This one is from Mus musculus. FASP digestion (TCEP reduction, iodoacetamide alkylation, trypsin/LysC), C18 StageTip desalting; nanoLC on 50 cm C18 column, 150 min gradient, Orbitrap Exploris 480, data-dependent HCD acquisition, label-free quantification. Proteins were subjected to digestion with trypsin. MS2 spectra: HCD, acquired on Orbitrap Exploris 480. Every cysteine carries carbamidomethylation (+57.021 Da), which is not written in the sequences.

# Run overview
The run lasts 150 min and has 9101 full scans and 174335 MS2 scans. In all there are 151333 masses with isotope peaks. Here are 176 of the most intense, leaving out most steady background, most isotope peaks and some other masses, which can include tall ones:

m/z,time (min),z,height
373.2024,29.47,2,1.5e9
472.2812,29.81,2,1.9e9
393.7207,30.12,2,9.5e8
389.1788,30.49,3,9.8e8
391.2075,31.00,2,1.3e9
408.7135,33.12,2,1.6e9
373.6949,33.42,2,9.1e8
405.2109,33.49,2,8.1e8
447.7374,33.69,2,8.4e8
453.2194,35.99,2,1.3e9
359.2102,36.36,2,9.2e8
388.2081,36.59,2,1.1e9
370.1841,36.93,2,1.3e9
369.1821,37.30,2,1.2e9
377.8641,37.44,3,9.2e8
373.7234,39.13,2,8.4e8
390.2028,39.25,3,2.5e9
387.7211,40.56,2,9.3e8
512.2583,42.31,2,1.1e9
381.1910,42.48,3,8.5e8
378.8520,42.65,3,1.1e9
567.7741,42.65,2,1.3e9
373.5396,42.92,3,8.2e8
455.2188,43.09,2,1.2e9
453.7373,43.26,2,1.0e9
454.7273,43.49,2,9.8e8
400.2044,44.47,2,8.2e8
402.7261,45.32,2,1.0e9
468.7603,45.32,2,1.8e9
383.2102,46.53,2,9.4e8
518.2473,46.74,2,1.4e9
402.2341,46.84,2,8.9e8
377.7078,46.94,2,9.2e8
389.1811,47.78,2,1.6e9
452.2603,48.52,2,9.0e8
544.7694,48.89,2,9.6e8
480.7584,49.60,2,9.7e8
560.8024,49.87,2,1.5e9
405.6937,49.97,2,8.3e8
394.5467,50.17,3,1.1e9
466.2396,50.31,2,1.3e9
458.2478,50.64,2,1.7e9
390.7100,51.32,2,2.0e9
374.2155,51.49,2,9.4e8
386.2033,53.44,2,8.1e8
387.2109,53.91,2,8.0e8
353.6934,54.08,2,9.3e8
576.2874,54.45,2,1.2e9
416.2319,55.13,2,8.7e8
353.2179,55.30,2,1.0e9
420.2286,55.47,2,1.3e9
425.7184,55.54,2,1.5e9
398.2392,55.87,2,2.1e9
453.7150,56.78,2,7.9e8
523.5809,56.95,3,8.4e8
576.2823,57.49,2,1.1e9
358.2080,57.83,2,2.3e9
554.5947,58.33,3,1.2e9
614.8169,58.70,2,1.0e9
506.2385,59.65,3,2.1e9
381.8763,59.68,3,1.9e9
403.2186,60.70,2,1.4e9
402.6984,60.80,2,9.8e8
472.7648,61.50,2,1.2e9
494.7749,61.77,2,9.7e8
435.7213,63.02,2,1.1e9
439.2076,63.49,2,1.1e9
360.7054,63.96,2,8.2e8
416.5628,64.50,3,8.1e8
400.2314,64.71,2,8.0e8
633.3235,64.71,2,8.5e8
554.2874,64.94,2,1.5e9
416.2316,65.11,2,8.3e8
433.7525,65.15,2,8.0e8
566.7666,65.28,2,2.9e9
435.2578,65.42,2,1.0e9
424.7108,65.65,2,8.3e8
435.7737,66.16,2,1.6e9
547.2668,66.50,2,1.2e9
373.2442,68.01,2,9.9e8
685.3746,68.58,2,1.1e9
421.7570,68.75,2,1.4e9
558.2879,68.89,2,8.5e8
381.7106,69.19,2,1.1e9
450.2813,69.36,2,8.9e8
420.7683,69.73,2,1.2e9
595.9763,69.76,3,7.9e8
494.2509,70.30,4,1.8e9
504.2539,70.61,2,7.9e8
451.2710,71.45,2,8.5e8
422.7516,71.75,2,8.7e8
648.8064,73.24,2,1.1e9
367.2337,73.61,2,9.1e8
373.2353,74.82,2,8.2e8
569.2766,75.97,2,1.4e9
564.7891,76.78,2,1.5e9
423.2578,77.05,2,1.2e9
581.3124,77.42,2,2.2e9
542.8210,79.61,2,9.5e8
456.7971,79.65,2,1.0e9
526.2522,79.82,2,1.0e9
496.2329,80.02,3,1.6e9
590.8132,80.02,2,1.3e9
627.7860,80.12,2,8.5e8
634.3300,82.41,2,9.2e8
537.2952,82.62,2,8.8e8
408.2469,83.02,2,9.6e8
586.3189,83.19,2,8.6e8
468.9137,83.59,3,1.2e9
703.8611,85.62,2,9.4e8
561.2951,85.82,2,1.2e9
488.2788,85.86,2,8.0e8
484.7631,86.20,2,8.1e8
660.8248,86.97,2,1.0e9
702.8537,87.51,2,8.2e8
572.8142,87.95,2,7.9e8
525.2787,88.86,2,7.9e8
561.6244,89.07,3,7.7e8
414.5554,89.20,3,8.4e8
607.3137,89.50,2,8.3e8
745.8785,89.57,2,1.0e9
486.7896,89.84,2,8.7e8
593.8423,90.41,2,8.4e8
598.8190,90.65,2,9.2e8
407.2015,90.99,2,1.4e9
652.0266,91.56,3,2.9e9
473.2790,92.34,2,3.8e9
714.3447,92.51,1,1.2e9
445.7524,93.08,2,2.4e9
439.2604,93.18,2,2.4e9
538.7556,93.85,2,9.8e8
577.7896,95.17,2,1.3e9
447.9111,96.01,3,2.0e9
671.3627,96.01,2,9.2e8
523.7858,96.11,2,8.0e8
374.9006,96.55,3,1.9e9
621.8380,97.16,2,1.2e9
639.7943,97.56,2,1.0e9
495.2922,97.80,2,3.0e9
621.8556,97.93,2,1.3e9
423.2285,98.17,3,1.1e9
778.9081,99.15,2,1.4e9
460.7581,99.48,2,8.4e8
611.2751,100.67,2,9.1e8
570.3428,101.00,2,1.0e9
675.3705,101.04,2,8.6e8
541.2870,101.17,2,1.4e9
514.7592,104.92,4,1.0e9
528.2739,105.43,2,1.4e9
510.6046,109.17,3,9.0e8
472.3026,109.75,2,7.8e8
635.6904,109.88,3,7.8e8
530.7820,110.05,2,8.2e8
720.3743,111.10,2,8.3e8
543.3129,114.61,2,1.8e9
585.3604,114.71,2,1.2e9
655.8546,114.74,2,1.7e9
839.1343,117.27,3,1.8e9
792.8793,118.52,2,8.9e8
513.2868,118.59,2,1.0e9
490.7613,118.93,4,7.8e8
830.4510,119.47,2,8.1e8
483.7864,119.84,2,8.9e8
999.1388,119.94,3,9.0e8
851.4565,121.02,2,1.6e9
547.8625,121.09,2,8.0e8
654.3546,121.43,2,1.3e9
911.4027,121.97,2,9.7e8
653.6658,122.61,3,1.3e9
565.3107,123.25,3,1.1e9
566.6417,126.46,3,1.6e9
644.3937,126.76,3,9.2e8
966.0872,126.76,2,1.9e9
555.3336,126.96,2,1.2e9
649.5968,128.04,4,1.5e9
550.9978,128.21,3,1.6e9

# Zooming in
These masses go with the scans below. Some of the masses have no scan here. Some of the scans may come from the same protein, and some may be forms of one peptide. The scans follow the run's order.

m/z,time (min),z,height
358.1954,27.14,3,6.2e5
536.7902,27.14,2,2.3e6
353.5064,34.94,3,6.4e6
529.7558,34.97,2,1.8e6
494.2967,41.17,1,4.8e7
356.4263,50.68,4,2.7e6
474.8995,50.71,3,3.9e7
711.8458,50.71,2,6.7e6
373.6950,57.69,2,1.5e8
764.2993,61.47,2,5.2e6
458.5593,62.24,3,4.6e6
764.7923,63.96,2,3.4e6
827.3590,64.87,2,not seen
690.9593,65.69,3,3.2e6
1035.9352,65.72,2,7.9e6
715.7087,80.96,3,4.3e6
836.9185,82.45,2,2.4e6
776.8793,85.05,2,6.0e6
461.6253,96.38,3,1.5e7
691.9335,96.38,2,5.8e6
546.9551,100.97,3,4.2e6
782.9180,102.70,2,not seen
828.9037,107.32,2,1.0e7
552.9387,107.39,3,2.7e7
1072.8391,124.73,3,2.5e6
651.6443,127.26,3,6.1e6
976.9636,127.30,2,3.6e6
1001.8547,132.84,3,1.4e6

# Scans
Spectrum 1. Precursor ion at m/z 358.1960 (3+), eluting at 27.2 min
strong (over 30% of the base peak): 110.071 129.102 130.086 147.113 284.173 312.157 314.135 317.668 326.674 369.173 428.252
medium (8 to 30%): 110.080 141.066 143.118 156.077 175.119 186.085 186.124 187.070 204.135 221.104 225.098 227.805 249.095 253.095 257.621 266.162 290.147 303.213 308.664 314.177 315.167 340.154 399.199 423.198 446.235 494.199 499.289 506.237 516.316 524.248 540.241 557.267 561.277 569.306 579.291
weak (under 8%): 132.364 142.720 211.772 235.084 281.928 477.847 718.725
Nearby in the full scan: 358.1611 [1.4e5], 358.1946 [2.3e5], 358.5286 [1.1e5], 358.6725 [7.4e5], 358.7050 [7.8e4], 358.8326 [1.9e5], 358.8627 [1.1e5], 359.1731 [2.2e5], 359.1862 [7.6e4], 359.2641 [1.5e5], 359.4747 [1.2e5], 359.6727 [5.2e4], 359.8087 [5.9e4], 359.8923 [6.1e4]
Matches:
#1 KIEGAQNQGK: 0.99
Source protein: Ribosome-binding protein 1 (Rrbp1, Q99PL5)
Peak labels:
y1-18	129.102
y1	147.113
y1-17	130.086
b4	428.252
y5-17	557.267
y2	204.135
y3-17	315.167
y4	446.235
y2-18	186.124
b5	499.289
b6^2	314.177

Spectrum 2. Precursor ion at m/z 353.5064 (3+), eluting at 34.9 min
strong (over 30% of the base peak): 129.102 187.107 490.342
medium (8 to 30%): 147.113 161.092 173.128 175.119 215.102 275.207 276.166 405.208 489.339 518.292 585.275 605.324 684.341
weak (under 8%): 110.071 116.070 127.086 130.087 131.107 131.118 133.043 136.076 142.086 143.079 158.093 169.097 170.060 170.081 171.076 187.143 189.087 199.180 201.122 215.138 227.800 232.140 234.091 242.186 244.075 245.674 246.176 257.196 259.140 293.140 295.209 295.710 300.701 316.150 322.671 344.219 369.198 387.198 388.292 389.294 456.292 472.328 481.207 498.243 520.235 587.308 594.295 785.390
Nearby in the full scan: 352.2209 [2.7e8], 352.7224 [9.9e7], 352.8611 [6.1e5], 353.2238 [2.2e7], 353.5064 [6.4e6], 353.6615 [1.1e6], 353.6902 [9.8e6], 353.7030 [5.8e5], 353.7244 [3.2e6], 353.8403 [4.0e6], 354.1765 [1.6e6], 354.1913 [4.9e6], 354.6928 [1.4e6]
Matches:
#1 ICTVSEHGR: 0.90
Source protein: Obscurin-like protein 1 (Obsl1, D3YYU8)
Peak labels:
y5	585.275
y6	684.341
y1	175.119
y3	369.198
Imm-H	110.071
y2	232.140
Imm-C(cam)	133.043
y5^2	293.140
y4	498.243
y7	785.390
y1-17	158.093

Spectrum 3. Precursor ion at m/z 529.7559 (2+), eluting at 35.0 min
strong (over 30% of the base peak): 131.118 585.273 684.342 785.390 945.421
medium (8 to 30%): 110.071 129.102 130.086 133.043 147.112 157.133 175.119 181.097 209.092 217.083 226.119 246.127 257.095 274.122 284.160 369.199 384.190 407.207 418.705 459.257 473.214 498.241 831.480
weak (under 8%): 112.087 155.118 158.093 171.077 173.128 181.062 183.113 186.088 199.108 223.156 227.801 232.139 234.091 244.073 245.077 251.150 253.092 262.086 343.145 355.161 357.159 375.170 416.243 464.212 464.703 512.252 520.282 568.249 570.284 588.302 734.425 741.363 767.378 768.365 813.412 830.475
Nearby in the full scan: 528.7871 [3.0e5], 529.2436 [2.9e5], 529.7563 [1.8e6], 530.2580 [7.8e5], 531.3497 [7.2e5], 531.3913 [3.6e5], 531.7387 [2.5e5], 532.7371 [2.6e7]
The same neutral mass as scan 2, in a different charge state and at about the same time. Shared peaks include that scan's y1, y2, y3, y4, y5, y6 and y7.
Matches:
#1 ICTVSEHGR: 0.99
Source protein: Obscurin-like protein 1 (Obsl1, D3YYU8)
Peak labels:
y7	785.390
y5	585.273
y6	684.342
y8	945.421
Imm-H	110.071
y1	175.119
y3	369.199
b2	274.122
y8^2	473.214
Imm-C(cam)	133.043
int. SE	217.083
y4	498.241
a2	246.127
y7-18^2	384.190
y2	232.139
int. CT	262.086
y7-17	768.365
int. CT-28	234.091
Imm-R-17	112.087
y1-17	158.093
y8-18^2	464.212
y5-17	568.249
b3-18	357.159
y7-18	767.378
b3	375.170
int. CT-18	244.073
y8-17^2	464.703

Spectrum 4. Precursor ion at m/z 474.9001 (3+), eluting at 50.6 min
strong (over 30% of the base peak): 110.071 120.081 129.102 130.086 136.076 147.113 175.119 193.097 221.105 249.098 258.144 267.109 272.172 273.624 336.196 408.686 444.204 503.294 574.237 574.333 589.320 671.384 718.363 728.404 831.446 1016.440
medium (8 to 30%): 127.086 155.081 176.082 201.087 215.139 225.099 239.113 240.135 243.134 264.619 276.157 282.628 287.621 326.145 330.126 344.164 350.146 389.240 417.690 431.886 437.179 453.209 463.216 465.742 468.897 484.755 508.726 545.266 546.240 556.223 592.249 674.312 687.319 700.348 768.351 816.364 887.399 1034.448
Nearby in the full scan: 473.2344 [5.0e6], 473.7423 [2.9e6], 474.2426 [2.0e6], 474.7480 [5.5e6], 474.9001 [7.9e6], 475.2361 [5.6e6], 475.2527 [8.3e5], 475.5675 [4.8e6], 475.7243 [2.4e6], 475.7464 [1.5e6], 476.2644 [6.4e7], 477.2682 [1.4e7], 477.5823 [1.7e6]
Matches:
#1 EHTSHLEAELEK: 0.99
Source protein: Ribosome-binding protein 1 (Rrbp1, Q99PL5)
Peak labels:
Imm-H	110.071
y1-18	129.102
y1	147.113
y1-17	130.086
b2-18	249.098
y6	718.363
b5-18	574.237
y2-18	258.144
b8-18^2	444.204
y5	589.320
b2	267.109
b7-18^2	408.686
y7	831.446
b9-18	1016.440
int. LE	243.134
b8^2	453.209
y2	276.157
y3	389.240
b9-18^2	508.726
int. LE-28	215.139
b5	592.249
precursor-18^3	468.897
y8^2	484.755
b8-18	887.399
int. EA	201.087
b3-18	350.146
int. SH	225.099
y6-18	700.348
b7^2	417.690
b7-18	816.364
b6-18^2	344.164
b5-18^2	287.621
int. HTS	326.145
b6-18	687.319
a2	239.113
y11^3	431.886
b9	1034.448
b4-18	437.179

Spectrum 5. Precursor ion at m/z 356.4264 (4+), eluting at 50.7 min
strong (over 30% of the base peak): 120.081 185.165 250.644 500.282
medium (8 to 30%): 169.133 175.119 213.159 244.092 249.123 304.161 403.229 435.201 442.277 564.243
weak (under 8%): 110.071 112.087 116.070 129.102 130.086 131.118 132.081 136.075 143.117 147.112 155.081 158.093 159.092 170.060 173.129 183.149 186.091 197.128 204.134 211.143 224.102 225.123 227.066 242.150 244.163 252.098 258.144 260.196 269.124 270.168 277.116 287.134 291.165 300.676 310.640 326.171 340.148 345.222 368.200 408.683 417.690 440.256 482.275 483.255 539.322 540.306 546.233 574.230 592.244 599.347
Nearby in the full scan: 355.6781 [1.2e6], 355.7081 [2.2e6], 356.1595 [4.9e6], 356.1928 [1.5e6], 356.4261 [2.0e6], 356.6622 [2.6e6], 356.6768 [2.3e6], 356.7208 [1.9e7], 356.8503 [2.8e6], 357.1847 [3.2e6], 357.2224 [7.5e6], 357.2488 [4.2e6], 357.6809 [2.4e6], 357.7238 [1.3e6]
Same neutral mass as scan 4, at another charge and at about the same time. The peaks in common include scan 4's b5, b7^2 and y1.
Matches:
#1 EHTSHLEAELEK: 0.90
Source protein: Ribosome-binding protein 1 (Rrbp1, Q99PL5)
Peak labels:
y1-18	129.102
y1	147.112
Imm-H	110.071
y1-17	130.086
y2-18	258.144
b5	592.244
b5-18	574.230
b7-18^2	408.683
b7^2	417.690

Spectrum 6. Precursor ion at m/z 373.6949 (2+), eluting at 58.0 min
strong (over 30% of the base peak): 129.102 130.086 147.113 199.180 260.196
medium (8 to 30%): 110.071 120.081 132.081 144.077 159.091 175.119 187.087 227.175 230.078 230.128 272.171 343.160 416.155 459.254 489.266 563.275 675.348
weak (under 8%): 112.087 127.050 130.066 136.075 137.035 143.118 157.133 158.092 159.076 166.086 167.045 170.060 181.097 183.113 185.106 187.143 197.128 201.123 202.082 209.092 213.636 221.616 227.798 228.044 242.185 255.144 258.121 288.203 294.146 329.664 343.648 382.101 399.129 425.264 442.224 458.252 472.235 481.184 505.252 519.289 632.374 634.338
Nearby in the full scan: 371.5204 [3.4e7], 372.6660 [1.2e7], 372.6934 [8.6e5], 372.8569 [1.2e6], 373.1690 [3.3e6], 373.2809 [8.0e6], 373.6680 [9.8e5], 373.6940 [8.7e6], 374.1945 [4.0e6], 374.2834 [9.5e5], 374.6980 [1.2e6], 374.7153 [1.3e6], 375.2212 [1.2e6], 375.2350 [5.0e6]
Matches: none found

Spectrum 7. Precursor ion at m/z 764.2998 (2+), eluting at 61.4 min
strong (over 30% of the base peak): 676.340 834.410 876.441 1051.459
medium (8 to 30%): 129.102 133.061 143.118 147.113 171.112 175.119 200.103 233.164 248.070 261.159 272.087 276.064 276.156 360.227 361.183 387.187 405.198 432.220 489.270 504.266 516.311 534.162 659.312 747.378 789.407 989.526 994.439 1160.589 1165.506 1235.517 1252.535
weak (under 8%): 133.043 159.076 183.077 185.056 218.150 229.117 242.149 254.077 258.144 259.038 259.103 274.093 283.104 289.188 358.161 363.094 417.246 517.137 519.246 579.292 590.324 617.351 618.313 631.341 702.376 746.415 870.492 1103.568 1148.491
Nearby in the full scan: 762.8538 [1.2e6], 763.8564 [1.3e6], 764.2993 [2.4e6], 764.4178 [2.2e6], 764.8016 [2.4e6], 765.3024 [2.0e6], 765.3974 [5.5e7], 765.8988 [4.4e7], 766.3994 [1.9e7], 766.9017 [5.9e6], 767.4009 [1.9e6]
Matches:
#1 DCSNGCSAPFAGER: 0.99
Source protein: Branched-chain-amino-acid aminotransferase, cytosolic (Bcat1, P24288)
Peak labels:
y6	676.340
y8	834.410
y10	1051.459
y7	747.378
y12	1252.535
b2	276.064
y11	1165.506
y9	994.439
y1	175.119
y3	361.183
y4	432.220
b5	534.162
a2	248.070
y6-17	659.312
y12-17	1235.517
int. SA	159.076
int. SNG	259.103
y5	579.292
Imm-C(cam)	133.043
b3	363.094
b5-17	517.137

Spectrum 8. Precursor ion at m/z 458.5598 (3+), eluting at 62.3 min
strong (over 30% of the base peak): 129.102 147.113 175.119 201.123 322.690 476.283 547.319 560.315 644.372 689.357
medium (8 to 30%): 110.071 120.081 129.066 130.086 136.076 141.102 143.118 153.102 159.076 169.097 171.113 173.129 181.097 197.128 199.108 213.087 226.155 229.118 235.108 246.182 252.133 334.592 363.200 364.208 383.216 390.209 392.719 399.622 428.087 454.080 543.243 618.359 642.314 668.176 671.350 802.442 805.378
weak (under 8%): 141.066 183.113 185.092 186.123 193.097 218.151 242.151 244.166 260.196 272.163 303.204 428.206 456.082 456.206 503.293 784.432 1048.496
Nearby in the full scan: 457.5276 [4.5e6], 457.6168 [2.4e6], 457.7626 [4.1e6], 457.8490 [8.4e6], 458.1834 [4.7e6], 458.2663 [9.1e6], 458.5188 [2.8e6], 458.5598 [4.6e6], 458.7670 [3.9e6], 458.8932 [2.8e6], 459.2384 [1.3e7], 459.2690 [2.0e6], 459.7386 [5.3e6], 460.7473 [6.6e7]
Matches:
#1 LPDSGVYVCHAR: 0.90
Source protein: Obscurin-like protein 1 (Obsl1, D3YYU8)
Peak labels:
y1	175.119
Imm-Y	136.076
Imm-H	110.071
y6	805.378
y4	543.243
y5	642.314
y3	383.216
y9	1048.496
Likely also present: LGTPALTSR (2+), giving b2 171.113, b3 272.163, y3 363.200, y4 476.283, y5 547.319, y6 644.372, y8 802.442

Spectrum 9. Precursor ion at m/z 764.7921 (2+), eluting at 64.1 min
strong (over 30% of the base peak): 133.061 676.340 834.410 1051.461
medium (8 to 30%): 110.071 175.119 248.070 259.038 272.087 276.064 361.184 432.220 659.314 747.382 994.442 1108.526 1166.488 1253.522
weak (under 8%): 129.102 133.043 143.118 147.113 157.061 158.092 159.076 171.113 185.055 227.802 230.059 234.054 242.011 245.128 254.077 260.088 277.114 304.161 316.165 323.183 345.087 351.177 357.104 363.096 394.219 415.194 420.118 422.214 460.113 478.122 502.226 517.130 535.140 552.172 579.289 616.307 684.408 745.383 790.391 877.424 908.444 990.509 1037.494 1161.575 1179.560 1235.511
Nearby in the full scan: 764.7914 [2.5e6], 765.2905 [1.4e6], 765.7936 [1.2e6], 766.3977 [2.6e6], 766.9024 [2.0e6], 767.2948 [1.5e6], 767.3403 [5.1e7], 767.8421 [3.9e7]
Compared with scan 7, this peptide measures about 0.98 Da heavier. The peaks in common include scan 7's y3, y4, y5, y6, y7, y8, y9 and y10. Moved by the same mass: scan 7's b5 to 535.140, y11 to 1166.488, y12 to 1253.522.
Matches:
#1 DCSN[+0.9840]GCSAPFAGER: 0.99
Source protein: Branched-chain-amino-acid aminotransferase, cytosolic (Bcat1, P24288)
Peak labels:
y6	676.340
y8	834.410
y10	1051.461
b2	276.064
y12	1253.522
y7	747.382
y1	175.119
y11	1166.488
y9	994.442
y3	361.184
y4	432.220
a2	248.070
y6-17	659.314
b3	363.096
y5	579.289
int. SA	159.076
b4	478.122
Imm-C(cam)	133.043
int. CSN[+0.9840]G	420.118
b5	535.140
b3-18	345.087
y12-18	1235.511
int. PFAGE	502.226
b4-18	460.113
int. SN[+0.9840]G	260.088
y4-17	415.194
int. APF	316.165
b5-18	517.130
y2	304.161
int. PF	245.128
y1-17	158.092

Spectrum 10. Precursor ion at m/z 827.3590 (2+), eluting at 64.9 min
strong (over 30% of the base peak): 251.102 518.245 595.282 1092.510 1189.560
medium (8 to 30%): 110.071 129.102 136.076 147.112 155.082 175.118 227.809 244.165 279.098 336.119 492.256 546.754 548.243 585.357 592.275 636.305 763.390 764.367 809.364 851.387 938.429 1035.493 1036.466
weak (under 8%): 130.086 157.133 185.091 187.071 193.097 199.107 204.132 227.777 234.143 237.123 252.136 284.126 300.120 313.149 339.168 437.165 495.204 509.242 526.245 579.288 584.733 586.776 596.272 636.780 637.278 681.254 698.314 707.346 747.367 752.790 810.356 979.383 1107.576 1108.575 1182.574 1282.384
Matches:
#1 DYGEPGPSSGAGSPYGR: 0.99
Source protein: Fos-related antigen 1 (Fosl1, P48755)
Peak labels:
y13^2	595.282
y13	1189.560
a2	251.102
y11^2	518.245
y12	1092.510
b2	279.098
b3	336.119
y8	764.367
y11	1035.493
y10	938.429
y4	492.256
y6	636.305
y1	175.118
int. PG	155.082
Imm-Y	136.076
y12^2	546.754
y7	707.346
int. GE	187.071
y13-17^2	586.776
y5	579.288
int. PGPS	339.168
y11-18^2	509.242
int. PS	185.091
int. AGSP	313.149

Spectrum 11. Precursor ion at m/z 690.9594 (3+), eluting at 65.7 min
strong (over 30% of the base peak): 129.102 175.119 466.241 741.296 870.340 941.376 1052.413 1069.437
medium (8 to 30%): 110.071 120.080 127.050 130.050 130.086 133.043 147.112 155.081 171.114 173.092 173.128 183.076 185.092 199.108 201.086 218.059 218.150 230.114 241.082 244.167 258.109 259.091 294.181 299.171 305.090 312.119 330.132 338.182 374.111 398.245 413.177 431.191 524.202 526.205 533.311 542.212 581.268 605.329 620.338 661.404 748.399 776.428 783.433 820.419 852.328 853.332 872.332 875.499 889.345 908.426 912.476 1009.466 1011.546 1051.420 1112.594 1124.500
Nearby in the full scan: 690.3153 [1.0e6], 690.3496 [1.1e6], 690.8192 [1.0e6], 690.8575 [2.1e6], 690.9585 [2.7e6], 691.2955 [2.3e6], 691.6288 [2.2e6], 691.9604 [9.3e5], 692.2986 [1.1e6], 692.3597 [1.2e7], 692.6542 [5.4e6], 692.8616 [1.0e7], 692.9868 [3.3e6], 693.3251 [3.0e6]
Matches:
#1 EAEETQNSLQAECDQYR: 0.99
Source protein: Ribosome-binding protein 1 (Rrbp1, Q99PL5)
Peak labels:
y7	941.376
y5	741.296
y8	1069.437
y6	870.340
y3	466.241
y8-17	1052.413
y1	175.119
b2-18	183.076
y4	581.268
b3-18	312.119
int. TQNS	431.191
a2	173.092
Imm-C(cam)	133.043
int. EE-18	241.082
b5-18	542.212
y2	338.182
b2	201.086
y8-18	1051.420
int. TQ	230.114
b8-17	872.332
int. EE	259.091
b3	330.132
y6-18	852.328
b8	889.345
Likely also present: GNPTVEVDLHTAK (2+), giving y1 147.112, y2 218.150, y7 783.433, y8 912.476, y9 1011.546, y10 1112.594

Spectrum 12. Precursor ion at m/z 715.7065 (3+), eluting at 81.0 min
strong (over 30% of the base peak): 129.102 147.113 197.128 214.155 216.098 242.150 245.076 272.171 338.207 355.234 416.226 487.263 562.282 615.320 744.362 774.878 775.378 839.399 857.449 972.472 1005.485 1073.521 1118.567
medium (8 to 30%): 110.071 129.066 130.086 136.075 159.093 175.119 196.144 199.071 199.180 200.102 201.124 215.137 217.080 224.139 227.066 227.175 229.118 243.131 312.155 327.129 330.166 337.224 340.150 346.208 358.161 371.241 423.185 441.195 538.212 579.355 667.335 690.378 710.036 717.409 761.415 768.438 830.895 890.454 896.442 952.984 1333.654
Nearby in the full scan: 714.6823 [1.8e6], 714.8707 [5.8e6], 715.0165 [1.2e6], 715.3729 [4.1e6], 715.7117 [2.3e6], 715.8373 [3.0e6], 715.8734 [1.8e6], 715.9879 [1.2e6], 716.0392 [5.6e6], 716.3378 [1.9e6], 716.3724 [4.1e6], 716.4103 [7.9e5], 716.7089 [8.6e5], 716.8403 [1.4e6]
Matches:
#1 QLLLESQSQLDEAKSEAQK: 0.99
Source protein: Ribosome-binding protein 1 (Rrbp1, Q99PL5)
Peak labels:
a2	214.155
y10	1118.567
y9	1005.485
b2	242.150
y1-18	129.102
y5	562.282
y14^2 M+1	775.378
y14^2	774.878
y1	147.113
b3	355.234
b3-17	338.207
y15^2	839.399
y12	1333.654
y6	690.378
y7	761.415
y8	890.454
b2-18	224.139
y1-17	130.086
int. LES	330.166
int. LES-18	312.155
y3	346.208
precursor-17^3	710.036
y12^2	667.335
b5-18	579.355
b3-18	337.224
Likely also present: EDLTDLEQAGSPR (2+), giving y1 175.119, b2 245.076, y2 272.171, b3 358.161, y4 416.226, y5 487.263, y6 615.320, y7 744.362, y8 857.449, y9 972.472, y10 1073.521

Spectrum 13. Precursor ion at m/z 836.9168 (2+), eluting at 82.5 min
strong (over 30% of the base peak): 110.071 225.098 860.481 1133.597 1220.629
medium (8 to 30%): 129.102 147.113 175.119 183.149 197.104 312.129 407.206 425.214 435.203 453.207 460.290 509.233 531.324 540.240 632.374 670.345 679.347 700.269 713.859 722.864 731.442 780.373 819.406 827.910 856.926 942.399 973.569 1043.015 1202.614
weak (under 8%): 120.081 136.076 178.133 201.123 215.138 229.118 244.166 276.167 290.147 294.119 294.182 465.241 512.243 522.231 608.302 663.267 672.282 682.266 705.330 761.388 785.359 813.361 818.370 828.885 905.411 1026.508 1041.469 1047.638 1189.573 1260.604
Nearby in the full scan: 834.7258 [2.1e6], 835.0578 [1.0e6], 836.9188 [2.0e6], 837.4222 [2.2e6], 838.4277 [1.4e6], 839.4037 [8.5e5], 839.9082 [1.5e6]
Matches:
#1 LDSHSCLEVTAATLR: 0.99
Source protein: Aminopeptidase B (Rnpep, Q8VCT3)
Peak labels:
y11	1220.629
Imm-H	110.071
y10	1133.597
y8	860.481
int. SH	225.098
y12^2	679.347
precursor-18^2	827.910
y6	632.374
y9	973.569
y7	731.442
y1	175.119
y13^2	722.864
a4	425.214
b5	540.240
y12-18^2	670.345
b4	453.207
int. SH-28	197.104
y14^2	780.373
b8	942.399
y13-18^2	713.859
y5	531.324
y4	460.290
y11-18	1202.614
b4-18	435.203
b6	700.269
int. SHS	312.129
b7	813.361
b5-18	522.231
b2	229.118
a7	785.359
b9	1041.469
int. SHS-18	294.119
a5	512.243
a2	201.123
b6-18	682.266
int. TL	215.138

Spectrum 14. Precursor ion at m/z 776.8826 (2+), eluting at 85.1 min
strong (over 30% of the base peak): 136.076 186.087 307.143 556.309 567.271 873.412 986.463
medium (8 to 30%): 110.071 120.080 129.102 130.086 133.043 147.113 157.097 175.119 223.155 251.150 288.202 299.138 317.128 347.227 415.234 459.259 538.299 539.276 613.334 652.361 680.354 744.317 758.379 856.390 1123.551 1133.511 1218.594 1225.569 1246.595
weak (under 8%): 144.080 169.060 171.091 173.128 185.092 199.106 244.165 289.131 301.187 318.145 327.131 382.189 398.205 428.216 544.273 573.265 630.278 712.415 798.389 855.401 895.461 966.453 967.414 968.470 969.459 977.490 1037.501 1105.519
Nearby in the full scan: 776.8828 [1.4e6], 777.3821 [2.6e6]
Matches:
#1 GQMLHIPTMENGPK: 0.99
Source protein: Branched-chain-amino-acid aminotransferase, cytosolic (Bcat1, P24288)
Peak labels:
y8	873.412
b5	567.271
b2	186.087
Imm-H	110.071
b6	680.354
y10	1123.551
b3	317.128
y1-18	129.102
a5	539.276
y1	147.113
y8-17	856.390
a6	652.361
y1-17	130.086
int. MLH	382.189
y3	301.187
y8-18	855.401
y2	244.165
b2-17	169.060
a3	289.131
y5	544.273
y4-17	398.205

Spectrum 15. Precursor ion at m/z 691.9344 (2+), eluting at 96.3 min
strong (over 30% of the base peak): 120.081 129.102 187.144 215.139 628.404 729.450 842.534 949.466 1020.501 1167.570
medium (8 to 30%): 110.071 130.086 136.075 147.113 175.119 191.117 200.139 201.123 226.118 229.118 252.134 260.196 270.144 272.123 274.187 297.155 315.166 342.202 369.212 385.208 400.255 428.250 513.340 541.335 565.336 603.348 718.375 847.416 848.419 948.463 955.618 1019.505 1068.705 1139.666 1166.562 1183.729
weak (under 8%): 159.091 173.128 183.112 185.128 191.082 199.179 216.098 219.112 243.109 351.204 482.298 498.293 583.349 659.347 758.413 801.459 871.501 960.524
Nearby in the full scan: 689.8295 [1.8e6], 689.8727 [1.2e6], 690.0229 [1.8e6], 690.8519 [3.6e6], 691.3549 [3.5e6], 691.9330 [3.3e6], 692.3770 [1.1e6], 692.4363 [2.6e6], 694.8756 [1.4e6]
Matches:
#1 AKDLIITPATVLK: 0.99
Source protein: Branched-chain-amino-acid aminotransferase, cytosolic (Bcat1, P24288)
Peak labels:
y1-18	129.102
y8	842.534
y6	628.404
y7	729.450
y9	955.618
b3	315.166
b2	200.139
b4	428.250
y11	1183.729
y1	147.113
int. DLI	342.202
b5	541.335
y5-18	513.340
y10	1068.705
y1-17	130.086
y2	260.196
int. PATV	369.212
int. TPA	270.144
b3-18	297.155
a4	400.255
int. TPA-18	252.134
int. PATVL	482.298
b2-17	183.112
Likely also present: TLFATEDSLEVR (2+), giving y1 175.119, b2 215.139, y2 274.187, y5 603.348, y6 718.375, y7 847.416, y8 948.463, y9 1019.505, y10 1166.562

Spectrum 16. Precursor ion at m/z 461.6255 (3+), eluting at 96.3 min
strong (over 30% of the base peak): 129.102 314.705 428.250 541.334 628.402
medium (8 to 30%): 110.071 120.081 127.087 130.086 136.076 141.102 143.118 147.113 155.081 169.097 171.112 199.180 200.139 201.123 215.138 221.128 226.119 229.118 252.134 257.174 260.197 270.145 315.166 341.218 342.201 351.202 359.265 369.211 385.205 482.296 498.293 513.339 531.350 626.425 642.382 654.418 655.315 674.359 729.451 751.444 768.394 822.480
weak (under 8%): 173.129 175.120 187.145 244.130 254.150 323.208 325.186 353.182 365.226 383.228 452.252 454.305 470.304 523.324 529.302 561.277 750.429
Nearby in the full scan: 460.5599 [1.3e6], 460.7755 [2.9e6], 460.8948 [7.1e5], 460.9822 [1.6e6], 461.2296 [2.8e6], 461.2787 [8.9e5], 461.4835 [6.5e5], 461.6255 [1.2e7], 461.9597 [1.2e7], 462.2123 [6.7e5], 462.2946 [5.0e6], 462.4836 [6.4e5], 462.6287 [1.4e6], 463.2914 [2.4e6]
Same neutral mass as scan 15, at another charge and at about the same time. Shared peaks include that scan's b2, b3, b4, b5, y1, y2, y6 and y7.
Matches:
#1 AKDLIITPATVLK: 0.99
Source protein: Branched-chain-amino-acid aminotransferase, cytosolic (Bcat1, P24288)
Peak labels:
y6	628.402
y1-18	129.102
b5	541.334
y6^2	314.705
b4	428.250
y1	147.113
int. PATV	369.211
int. TPA	270.145
y5-18	513.339
y7	729.451
y5	531.350
y2	260.197
int. TPA-18	252.134
int. DLI	342.201
y1-17	130.086
b6	654.418
b3	315.166
int. TV	201.123
int. DL	229.118
int. PA	169.097
int. PATVL	482.296
b2	200.139
int. IT	215.138
y3	359.265
a6	626.425
int. PA-28	141.102
y5-18^2	257.174
y7^2	365.226
int. IT-28	187.145
int. KD	244.130
int. TV-28	173.129
b5-18	523.324
int. ITPA	383.228

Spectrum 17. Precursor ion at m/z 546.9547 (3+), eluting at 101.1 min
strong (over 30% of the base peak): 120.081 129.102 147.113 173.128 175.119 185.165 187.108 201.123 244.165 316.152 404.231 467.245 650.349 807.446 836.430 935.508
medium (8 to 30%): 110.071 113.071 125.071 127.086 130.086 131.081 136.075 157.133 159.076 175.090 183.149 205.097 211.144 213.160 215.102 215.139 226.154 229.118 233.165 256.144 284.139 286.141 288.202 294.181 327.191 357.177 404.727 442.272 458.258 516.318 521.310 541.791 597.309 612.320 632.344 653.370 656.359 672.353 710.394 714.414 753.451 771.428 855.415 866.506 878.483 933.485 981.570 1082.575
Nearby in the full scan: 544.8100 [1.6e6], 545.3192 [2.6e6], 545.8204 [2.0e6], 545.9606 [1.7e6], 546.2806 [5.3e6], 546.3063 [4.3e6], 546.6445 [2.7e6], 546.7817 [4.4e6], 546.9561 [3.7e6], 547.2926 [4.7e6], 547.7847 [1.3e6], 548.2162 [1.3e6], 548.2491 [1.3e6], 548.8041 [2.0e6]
Matches:
#1 SLDLQFGAPGHVELR: 0.90
Source protein: Obscurin-like protein 1 (Obsl1, D3YYU8)
Peak labels:
a2	173.128
Imm-F	120.081
y7	807.446
b2	201.123
y7^2	404.231
b3	316.152
y9	935.508
y1	175.119
Imm-H	110.071
y10	1082.575
y2	288.202
y5^2	327.191
y4	516.318
y6	710.394
y11-17^2	597.309
int. DLQ	357.177
y10^2	541.791
y5	653.370
y8	878.483
Likely also present: DVAIKEPLVDVVDPK (3+), giving y1 147.113, b2 215.102, y2 244.165, b3 286.141, y4 458.258, b6 656.359, y6 672.353, y7 771.428

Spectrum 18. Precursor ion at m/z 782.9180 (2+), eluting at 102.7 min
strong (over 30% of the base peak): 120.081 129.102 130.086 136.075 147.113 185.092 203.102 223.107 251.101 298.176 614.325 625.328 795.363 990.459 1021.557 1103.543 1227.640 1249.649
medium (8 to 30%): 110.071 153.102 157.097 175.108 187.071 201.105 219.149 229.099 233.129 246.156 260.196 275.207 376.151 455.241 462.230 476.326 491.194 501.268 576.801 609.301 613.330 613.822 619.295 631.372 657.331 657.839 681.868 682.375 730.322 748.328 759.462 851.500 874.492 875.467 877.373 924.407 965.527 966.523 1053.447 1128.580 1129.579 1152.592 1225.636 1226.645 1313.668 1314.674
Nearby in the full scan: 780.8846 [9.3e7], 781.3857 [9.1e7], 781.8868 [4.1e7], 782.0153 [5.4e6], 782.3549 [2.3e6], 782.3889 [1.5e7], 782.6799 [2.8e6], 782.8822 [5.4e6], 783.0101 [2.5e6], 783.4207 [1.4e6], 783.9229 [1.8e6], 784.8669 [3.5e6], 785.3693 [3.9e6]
Matches:
#1 TTLPMFDKEELLK: 0.99
Source protein: Branched-chain-amino-acid aminotransferase, cytosolic (Bcat1, P24288)
Peak labels:
y10^2	625.328
y10	1249.649
b2-18	185.092
y1-18	129.102
b2	203.102
y1	147.113
Imm-F	120.081
y8	1021.557
y1-17	130.086
b3-18	298.176
y2	260.196
y9	1152.592
y7	874.492
y6	759.462
a2	175.108
int. PMFD	491.194
y11^2 M+1	682.375
y11^2	681.868
y9^2	576.801
int. PMFDK	619.295
y5	631.372
int. PMFDKE	748.328
Likely also present: AFVHWYVGEGM[+15.9949]EEGEFSEAR (3+), giving y2 246.156, b4 455.241, y4 462.230, y5 609.301, y7 795.363, y8 924.407, y9 1053.447

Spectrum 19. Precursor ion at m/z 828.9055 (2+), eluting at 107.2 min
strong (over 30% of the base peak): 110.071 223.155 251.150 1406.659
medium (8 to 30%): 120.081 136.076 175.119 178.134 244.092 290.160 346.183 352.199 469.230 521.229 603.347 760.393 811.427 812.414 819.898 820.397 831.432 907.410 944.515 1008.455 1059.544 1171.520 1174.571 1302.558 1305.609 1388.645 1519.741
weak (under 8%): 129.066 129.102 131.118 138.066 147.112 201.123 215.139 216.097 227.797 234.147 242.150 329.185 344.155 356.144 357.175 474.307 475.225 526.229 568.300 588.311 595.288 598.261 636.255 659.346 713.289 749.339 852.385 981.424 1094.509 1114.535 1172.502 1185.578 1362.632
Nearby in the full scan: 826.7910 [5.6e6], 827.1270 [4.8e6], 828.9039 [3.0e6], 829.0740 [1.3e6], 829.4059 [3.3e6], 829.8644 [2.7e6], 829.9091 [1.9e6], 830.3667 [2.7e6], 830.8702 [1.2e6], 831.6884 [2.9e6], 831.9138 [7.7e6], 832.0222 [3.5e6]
Matches:
#1 HLTMDDLATALEGNR: 0.99
Source protein: Branched-chain-amino-acid aminotransferase, cytosolic (Bcat1, P24288)
Peak labels:
b2	251.150
a2	223.155
Imm-H	110.071
y13	1406.659
y9	944.515
y12	1305.609
y10	1059.544
y1	175.119
y8	831.432
y11	1174.571
y14	1519.741
y3	346.183
precursor-17^2	820.397
y7	760.393
precursor-18^2	819.898
y13-18	1388.645
b3	352.199
y6	659.346
int. LT	215.139
b6	713.289
y4	475.225
b5	598.261
y5	588.311

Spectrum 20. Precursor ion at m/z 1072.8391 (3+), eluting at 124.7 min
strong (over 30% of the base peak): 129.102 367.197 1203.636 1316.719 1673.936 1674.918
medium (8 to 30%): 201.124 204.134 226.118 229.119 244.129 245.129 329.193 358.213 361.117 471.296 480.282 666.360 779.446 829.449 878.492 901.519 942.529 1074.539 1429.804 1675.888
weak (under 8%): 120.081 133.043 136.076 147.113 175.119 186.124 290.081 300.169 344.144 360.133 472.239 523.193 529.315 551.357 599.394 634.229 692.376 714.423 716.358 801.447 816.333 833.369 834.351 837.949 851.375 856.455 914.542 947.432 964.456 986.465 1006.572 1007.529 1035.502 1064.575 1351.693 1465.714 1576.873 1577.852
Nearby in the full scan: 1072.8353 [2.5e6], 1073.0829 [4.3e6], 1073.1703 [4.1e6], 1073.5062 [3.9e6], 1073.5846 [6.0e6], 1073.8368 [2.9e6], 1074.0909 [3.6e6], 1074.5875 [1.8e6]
Matches:
#1 MGGNYGASLLAQCEAVENGCQQVLWLYGK: 0.99
Source protein: Branched-chain-amino-acid aminotransferase, cytosolic (Bcat1, P24288)
Peak labels:
y1-18	129.102
y3	367.197
y2	204.134
y4	480.282
y5	666.360
y6	779.446
int. CEA	361.117
Imm-Y	136.076
y1	147.113
b7-17	634.229
b10-17	947.432
b9-17	834.351
b10	964.456
y11	1351.693
y12	1465.714
b4	360.133
b9	851.375
b11	1035.502
b9-18	833.369
y2-18	186.124
b5	523.193
y8	1006.572
Imm-C(cam)	133.043
Likely also present: DLDKPFLLPVESVYSIPGR (2+), giving y1 175.119, b2 229.119, y3 329.193, b3 344.144, b4 472.239, y6 692.376, b6 716.358, b7 829.449, b8 942.529, y11 1203.636, y12 1316.719, y13 1429.804, y14 1576.873, y15 1673.936

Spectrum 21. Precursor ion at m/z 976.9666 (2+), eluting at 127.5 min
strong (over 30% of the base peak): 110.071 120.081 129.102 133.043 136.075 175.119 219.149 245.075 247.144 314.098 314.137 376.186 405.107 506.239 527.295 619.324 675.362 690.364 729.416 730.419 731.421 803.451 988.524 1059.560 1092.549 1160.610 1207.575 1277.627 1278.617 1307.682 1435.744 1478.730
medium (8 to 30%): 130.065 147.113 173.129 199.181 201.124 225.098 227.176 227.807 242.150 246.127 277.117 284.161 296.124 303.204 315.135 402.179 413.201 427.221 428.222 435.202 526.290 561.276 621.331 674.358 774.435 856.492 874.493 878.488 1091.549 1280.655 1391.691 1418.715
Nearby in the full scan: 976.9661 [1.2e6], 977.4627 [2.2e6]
Matches:
#1 DECLQFTANALALAMER: 0.99
Source protein: Proteasome subunit beta type-6 (Psmb6, Q60692)
Peak labels:
y11	1160.610
y12	1307.682
b3	405.107
Imm-F	120.081
y1	175.119
Imm-C(cam)	133.043
y10	1059.560
y13	1435.744
y9	988.524
y6	690.364
y4	506.239
b2	245.075
y7	803.451
y5	619.324
y3	435.202
int. CLQ	402.179
y8	874.493
y13-17	1418.715

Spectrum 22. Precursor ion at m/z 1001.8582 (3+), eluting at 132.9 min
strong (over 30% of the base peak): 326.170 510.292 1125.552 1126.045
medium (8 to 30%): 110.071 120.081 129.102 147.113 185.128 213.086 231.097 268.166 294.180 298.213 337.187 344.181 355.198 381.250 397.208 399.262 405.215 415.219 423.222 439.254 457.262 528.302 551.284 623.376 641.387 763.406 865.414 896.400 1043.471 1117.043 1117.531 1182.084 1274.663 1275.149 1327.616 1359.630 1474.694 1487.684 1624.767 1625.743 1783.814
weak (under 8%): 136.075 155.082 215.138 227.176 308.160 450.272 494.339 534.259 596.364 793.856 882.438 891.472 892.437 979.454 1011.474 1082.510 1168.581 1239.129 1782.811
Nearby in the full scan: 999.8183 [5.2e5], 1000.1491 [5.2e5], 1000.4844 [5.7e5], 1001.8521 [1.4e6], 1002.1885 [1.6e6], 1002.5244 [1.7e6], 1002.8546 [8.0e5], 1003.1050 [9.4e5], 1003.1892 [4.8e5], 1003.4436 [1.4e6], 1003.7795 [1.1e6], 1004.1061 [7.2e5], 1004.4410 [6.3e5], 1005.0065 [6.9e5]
Matches:
#1 ETLLALLPGLSISAHQNYAEW[+31.9898]LQEFK: 0.90
Source protein: Ribosome-binding protein 1 (Rrbp1, Q99PL5)
Peak labels:
y19^2 M+1	1126.045
y19^2	1125.552
b3-18	326.170
b5-18	510.292
b2-18	213.086
b5	528.302
b3	344.181
int. LLA	298.213
b4-18	439.254
y2	294.180
b6	641.387
b6-18	623.376
Imm-F	120.081
y19-17^2	1117.043
y20^2	1182.084
b2	231.097
int. LA	185.128
int. LPG	268.166
b4	457.262
int. LLPG	381.250
y4	551.284
y10	1359.630
y1-18	129.102
int. PGLS	355.198
y3	423.222
y3-18	405.215
y12	1624.767
int. TLLA	399.262
Imm-H	110.071
y1	147.113
y14 M+1	1783.814
y6-17	865.414
y11	1487.684
int. PG	155.082
int. LL	227.176
y8	1082.510
int. TL	215.138
y14	1782.811
y7	1011.474
y6	882.438
Imm-Y	136.075
y4-17	534.259

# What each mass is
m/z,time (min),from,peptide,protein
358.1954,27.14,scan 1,KIEGAQNQGK,Rrbp1
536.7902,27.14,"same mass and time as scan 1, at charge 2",KIEGAQNQGK,Rrbp1
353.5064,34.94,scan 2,ICTVSEHGR,Obsl1
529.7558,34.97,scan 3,ICTVSEHGR,Obsl1
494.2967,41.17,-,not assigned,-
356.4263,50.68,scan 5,EHTSHLEAELEK,Rrbp1
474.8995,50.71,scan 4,EHTSHLEAELEK,Rrbp1
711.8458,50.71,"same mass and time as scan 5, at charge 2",EHTSHLEAELEK,Rrbp1
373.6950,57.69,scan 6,not assigned,-
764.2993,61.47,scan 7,DCSNGCSAPFAGER,Bcat1
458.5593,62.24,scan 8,LPDSGVYVCHAR,Obsl1
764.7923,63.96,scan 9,DCSN[+0.9840]GCSAPFAGER,Bcat1
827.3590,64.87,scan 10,DYGEPGPSSGAGSPYGR,Fosl1
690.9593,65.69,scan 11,EAEETQNSLQAECDQYR,Rrbp1
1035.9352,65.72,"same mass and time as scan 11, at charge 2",EAEETQNSLQAECDQYR,Rrbp1
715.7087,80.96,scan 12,QLLLESQSQLDEAKSEAQK,Rrbp1
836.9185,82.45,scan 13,LDSHSCLEVTAATLR,Rnpep
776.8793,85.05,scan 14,GQMLHIPTMENGPK,Bcat1
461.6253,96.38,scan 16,AKDLIITPATVLK,Bcat1
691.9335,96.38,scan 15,AKDLIITPATVLK,Bcat1
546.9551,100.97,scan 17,SLDLQFGAPGHVELR,Obsl1
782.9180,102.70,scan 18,TTLPMFDKEELLK,Bcat1
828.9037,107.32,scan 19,HLTMDDLATALEGNR,Bcat1
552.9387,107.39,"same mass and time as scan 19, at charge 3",HLTMDDLATALEGNR,Bcat1
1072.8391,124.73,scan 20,MGGNYGASLLAQCEAVENGCQQVLWLYGK,Bcat1
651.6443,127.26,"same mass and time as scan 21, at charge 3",DECLQFTANALALAMER,Psmb6
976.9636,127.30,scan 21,DECLQFTANALALAMER,Psmb6
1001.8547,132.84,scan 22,ETLLALLPGLSISAHQNYAEW[+31.9898]LQEFK,Rrbp1

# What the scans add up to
- Scans 1, 4, 5, 11, 12 and 22: 5 peptides of Ribosome-binding protein 1 (Rrbp1, Q99PL5). These scans cover residues 431-440, 1265-1290, 1315-1331, 1395-1406 and 1427-1445 of its 1605 residues.
- Scans 2, 3, 8 and 17: 3 peptides of Obscurin-like protein 1 (Obsl1, D3YYU8). These scans cover residues 201-212, 592-600 and 1088-1102 of its 1804 residues.
- Scans 7, 9, 14, 15, 16, 18, 19 and 20: 6 peptides of Branched-chain-amino-acid aminotransferase, cytosolic (Bcat1, P24288). These scans cover residues 3-16, 27-39, 127-139, 223-251, 310-324 and 347-360 of its 386 residues.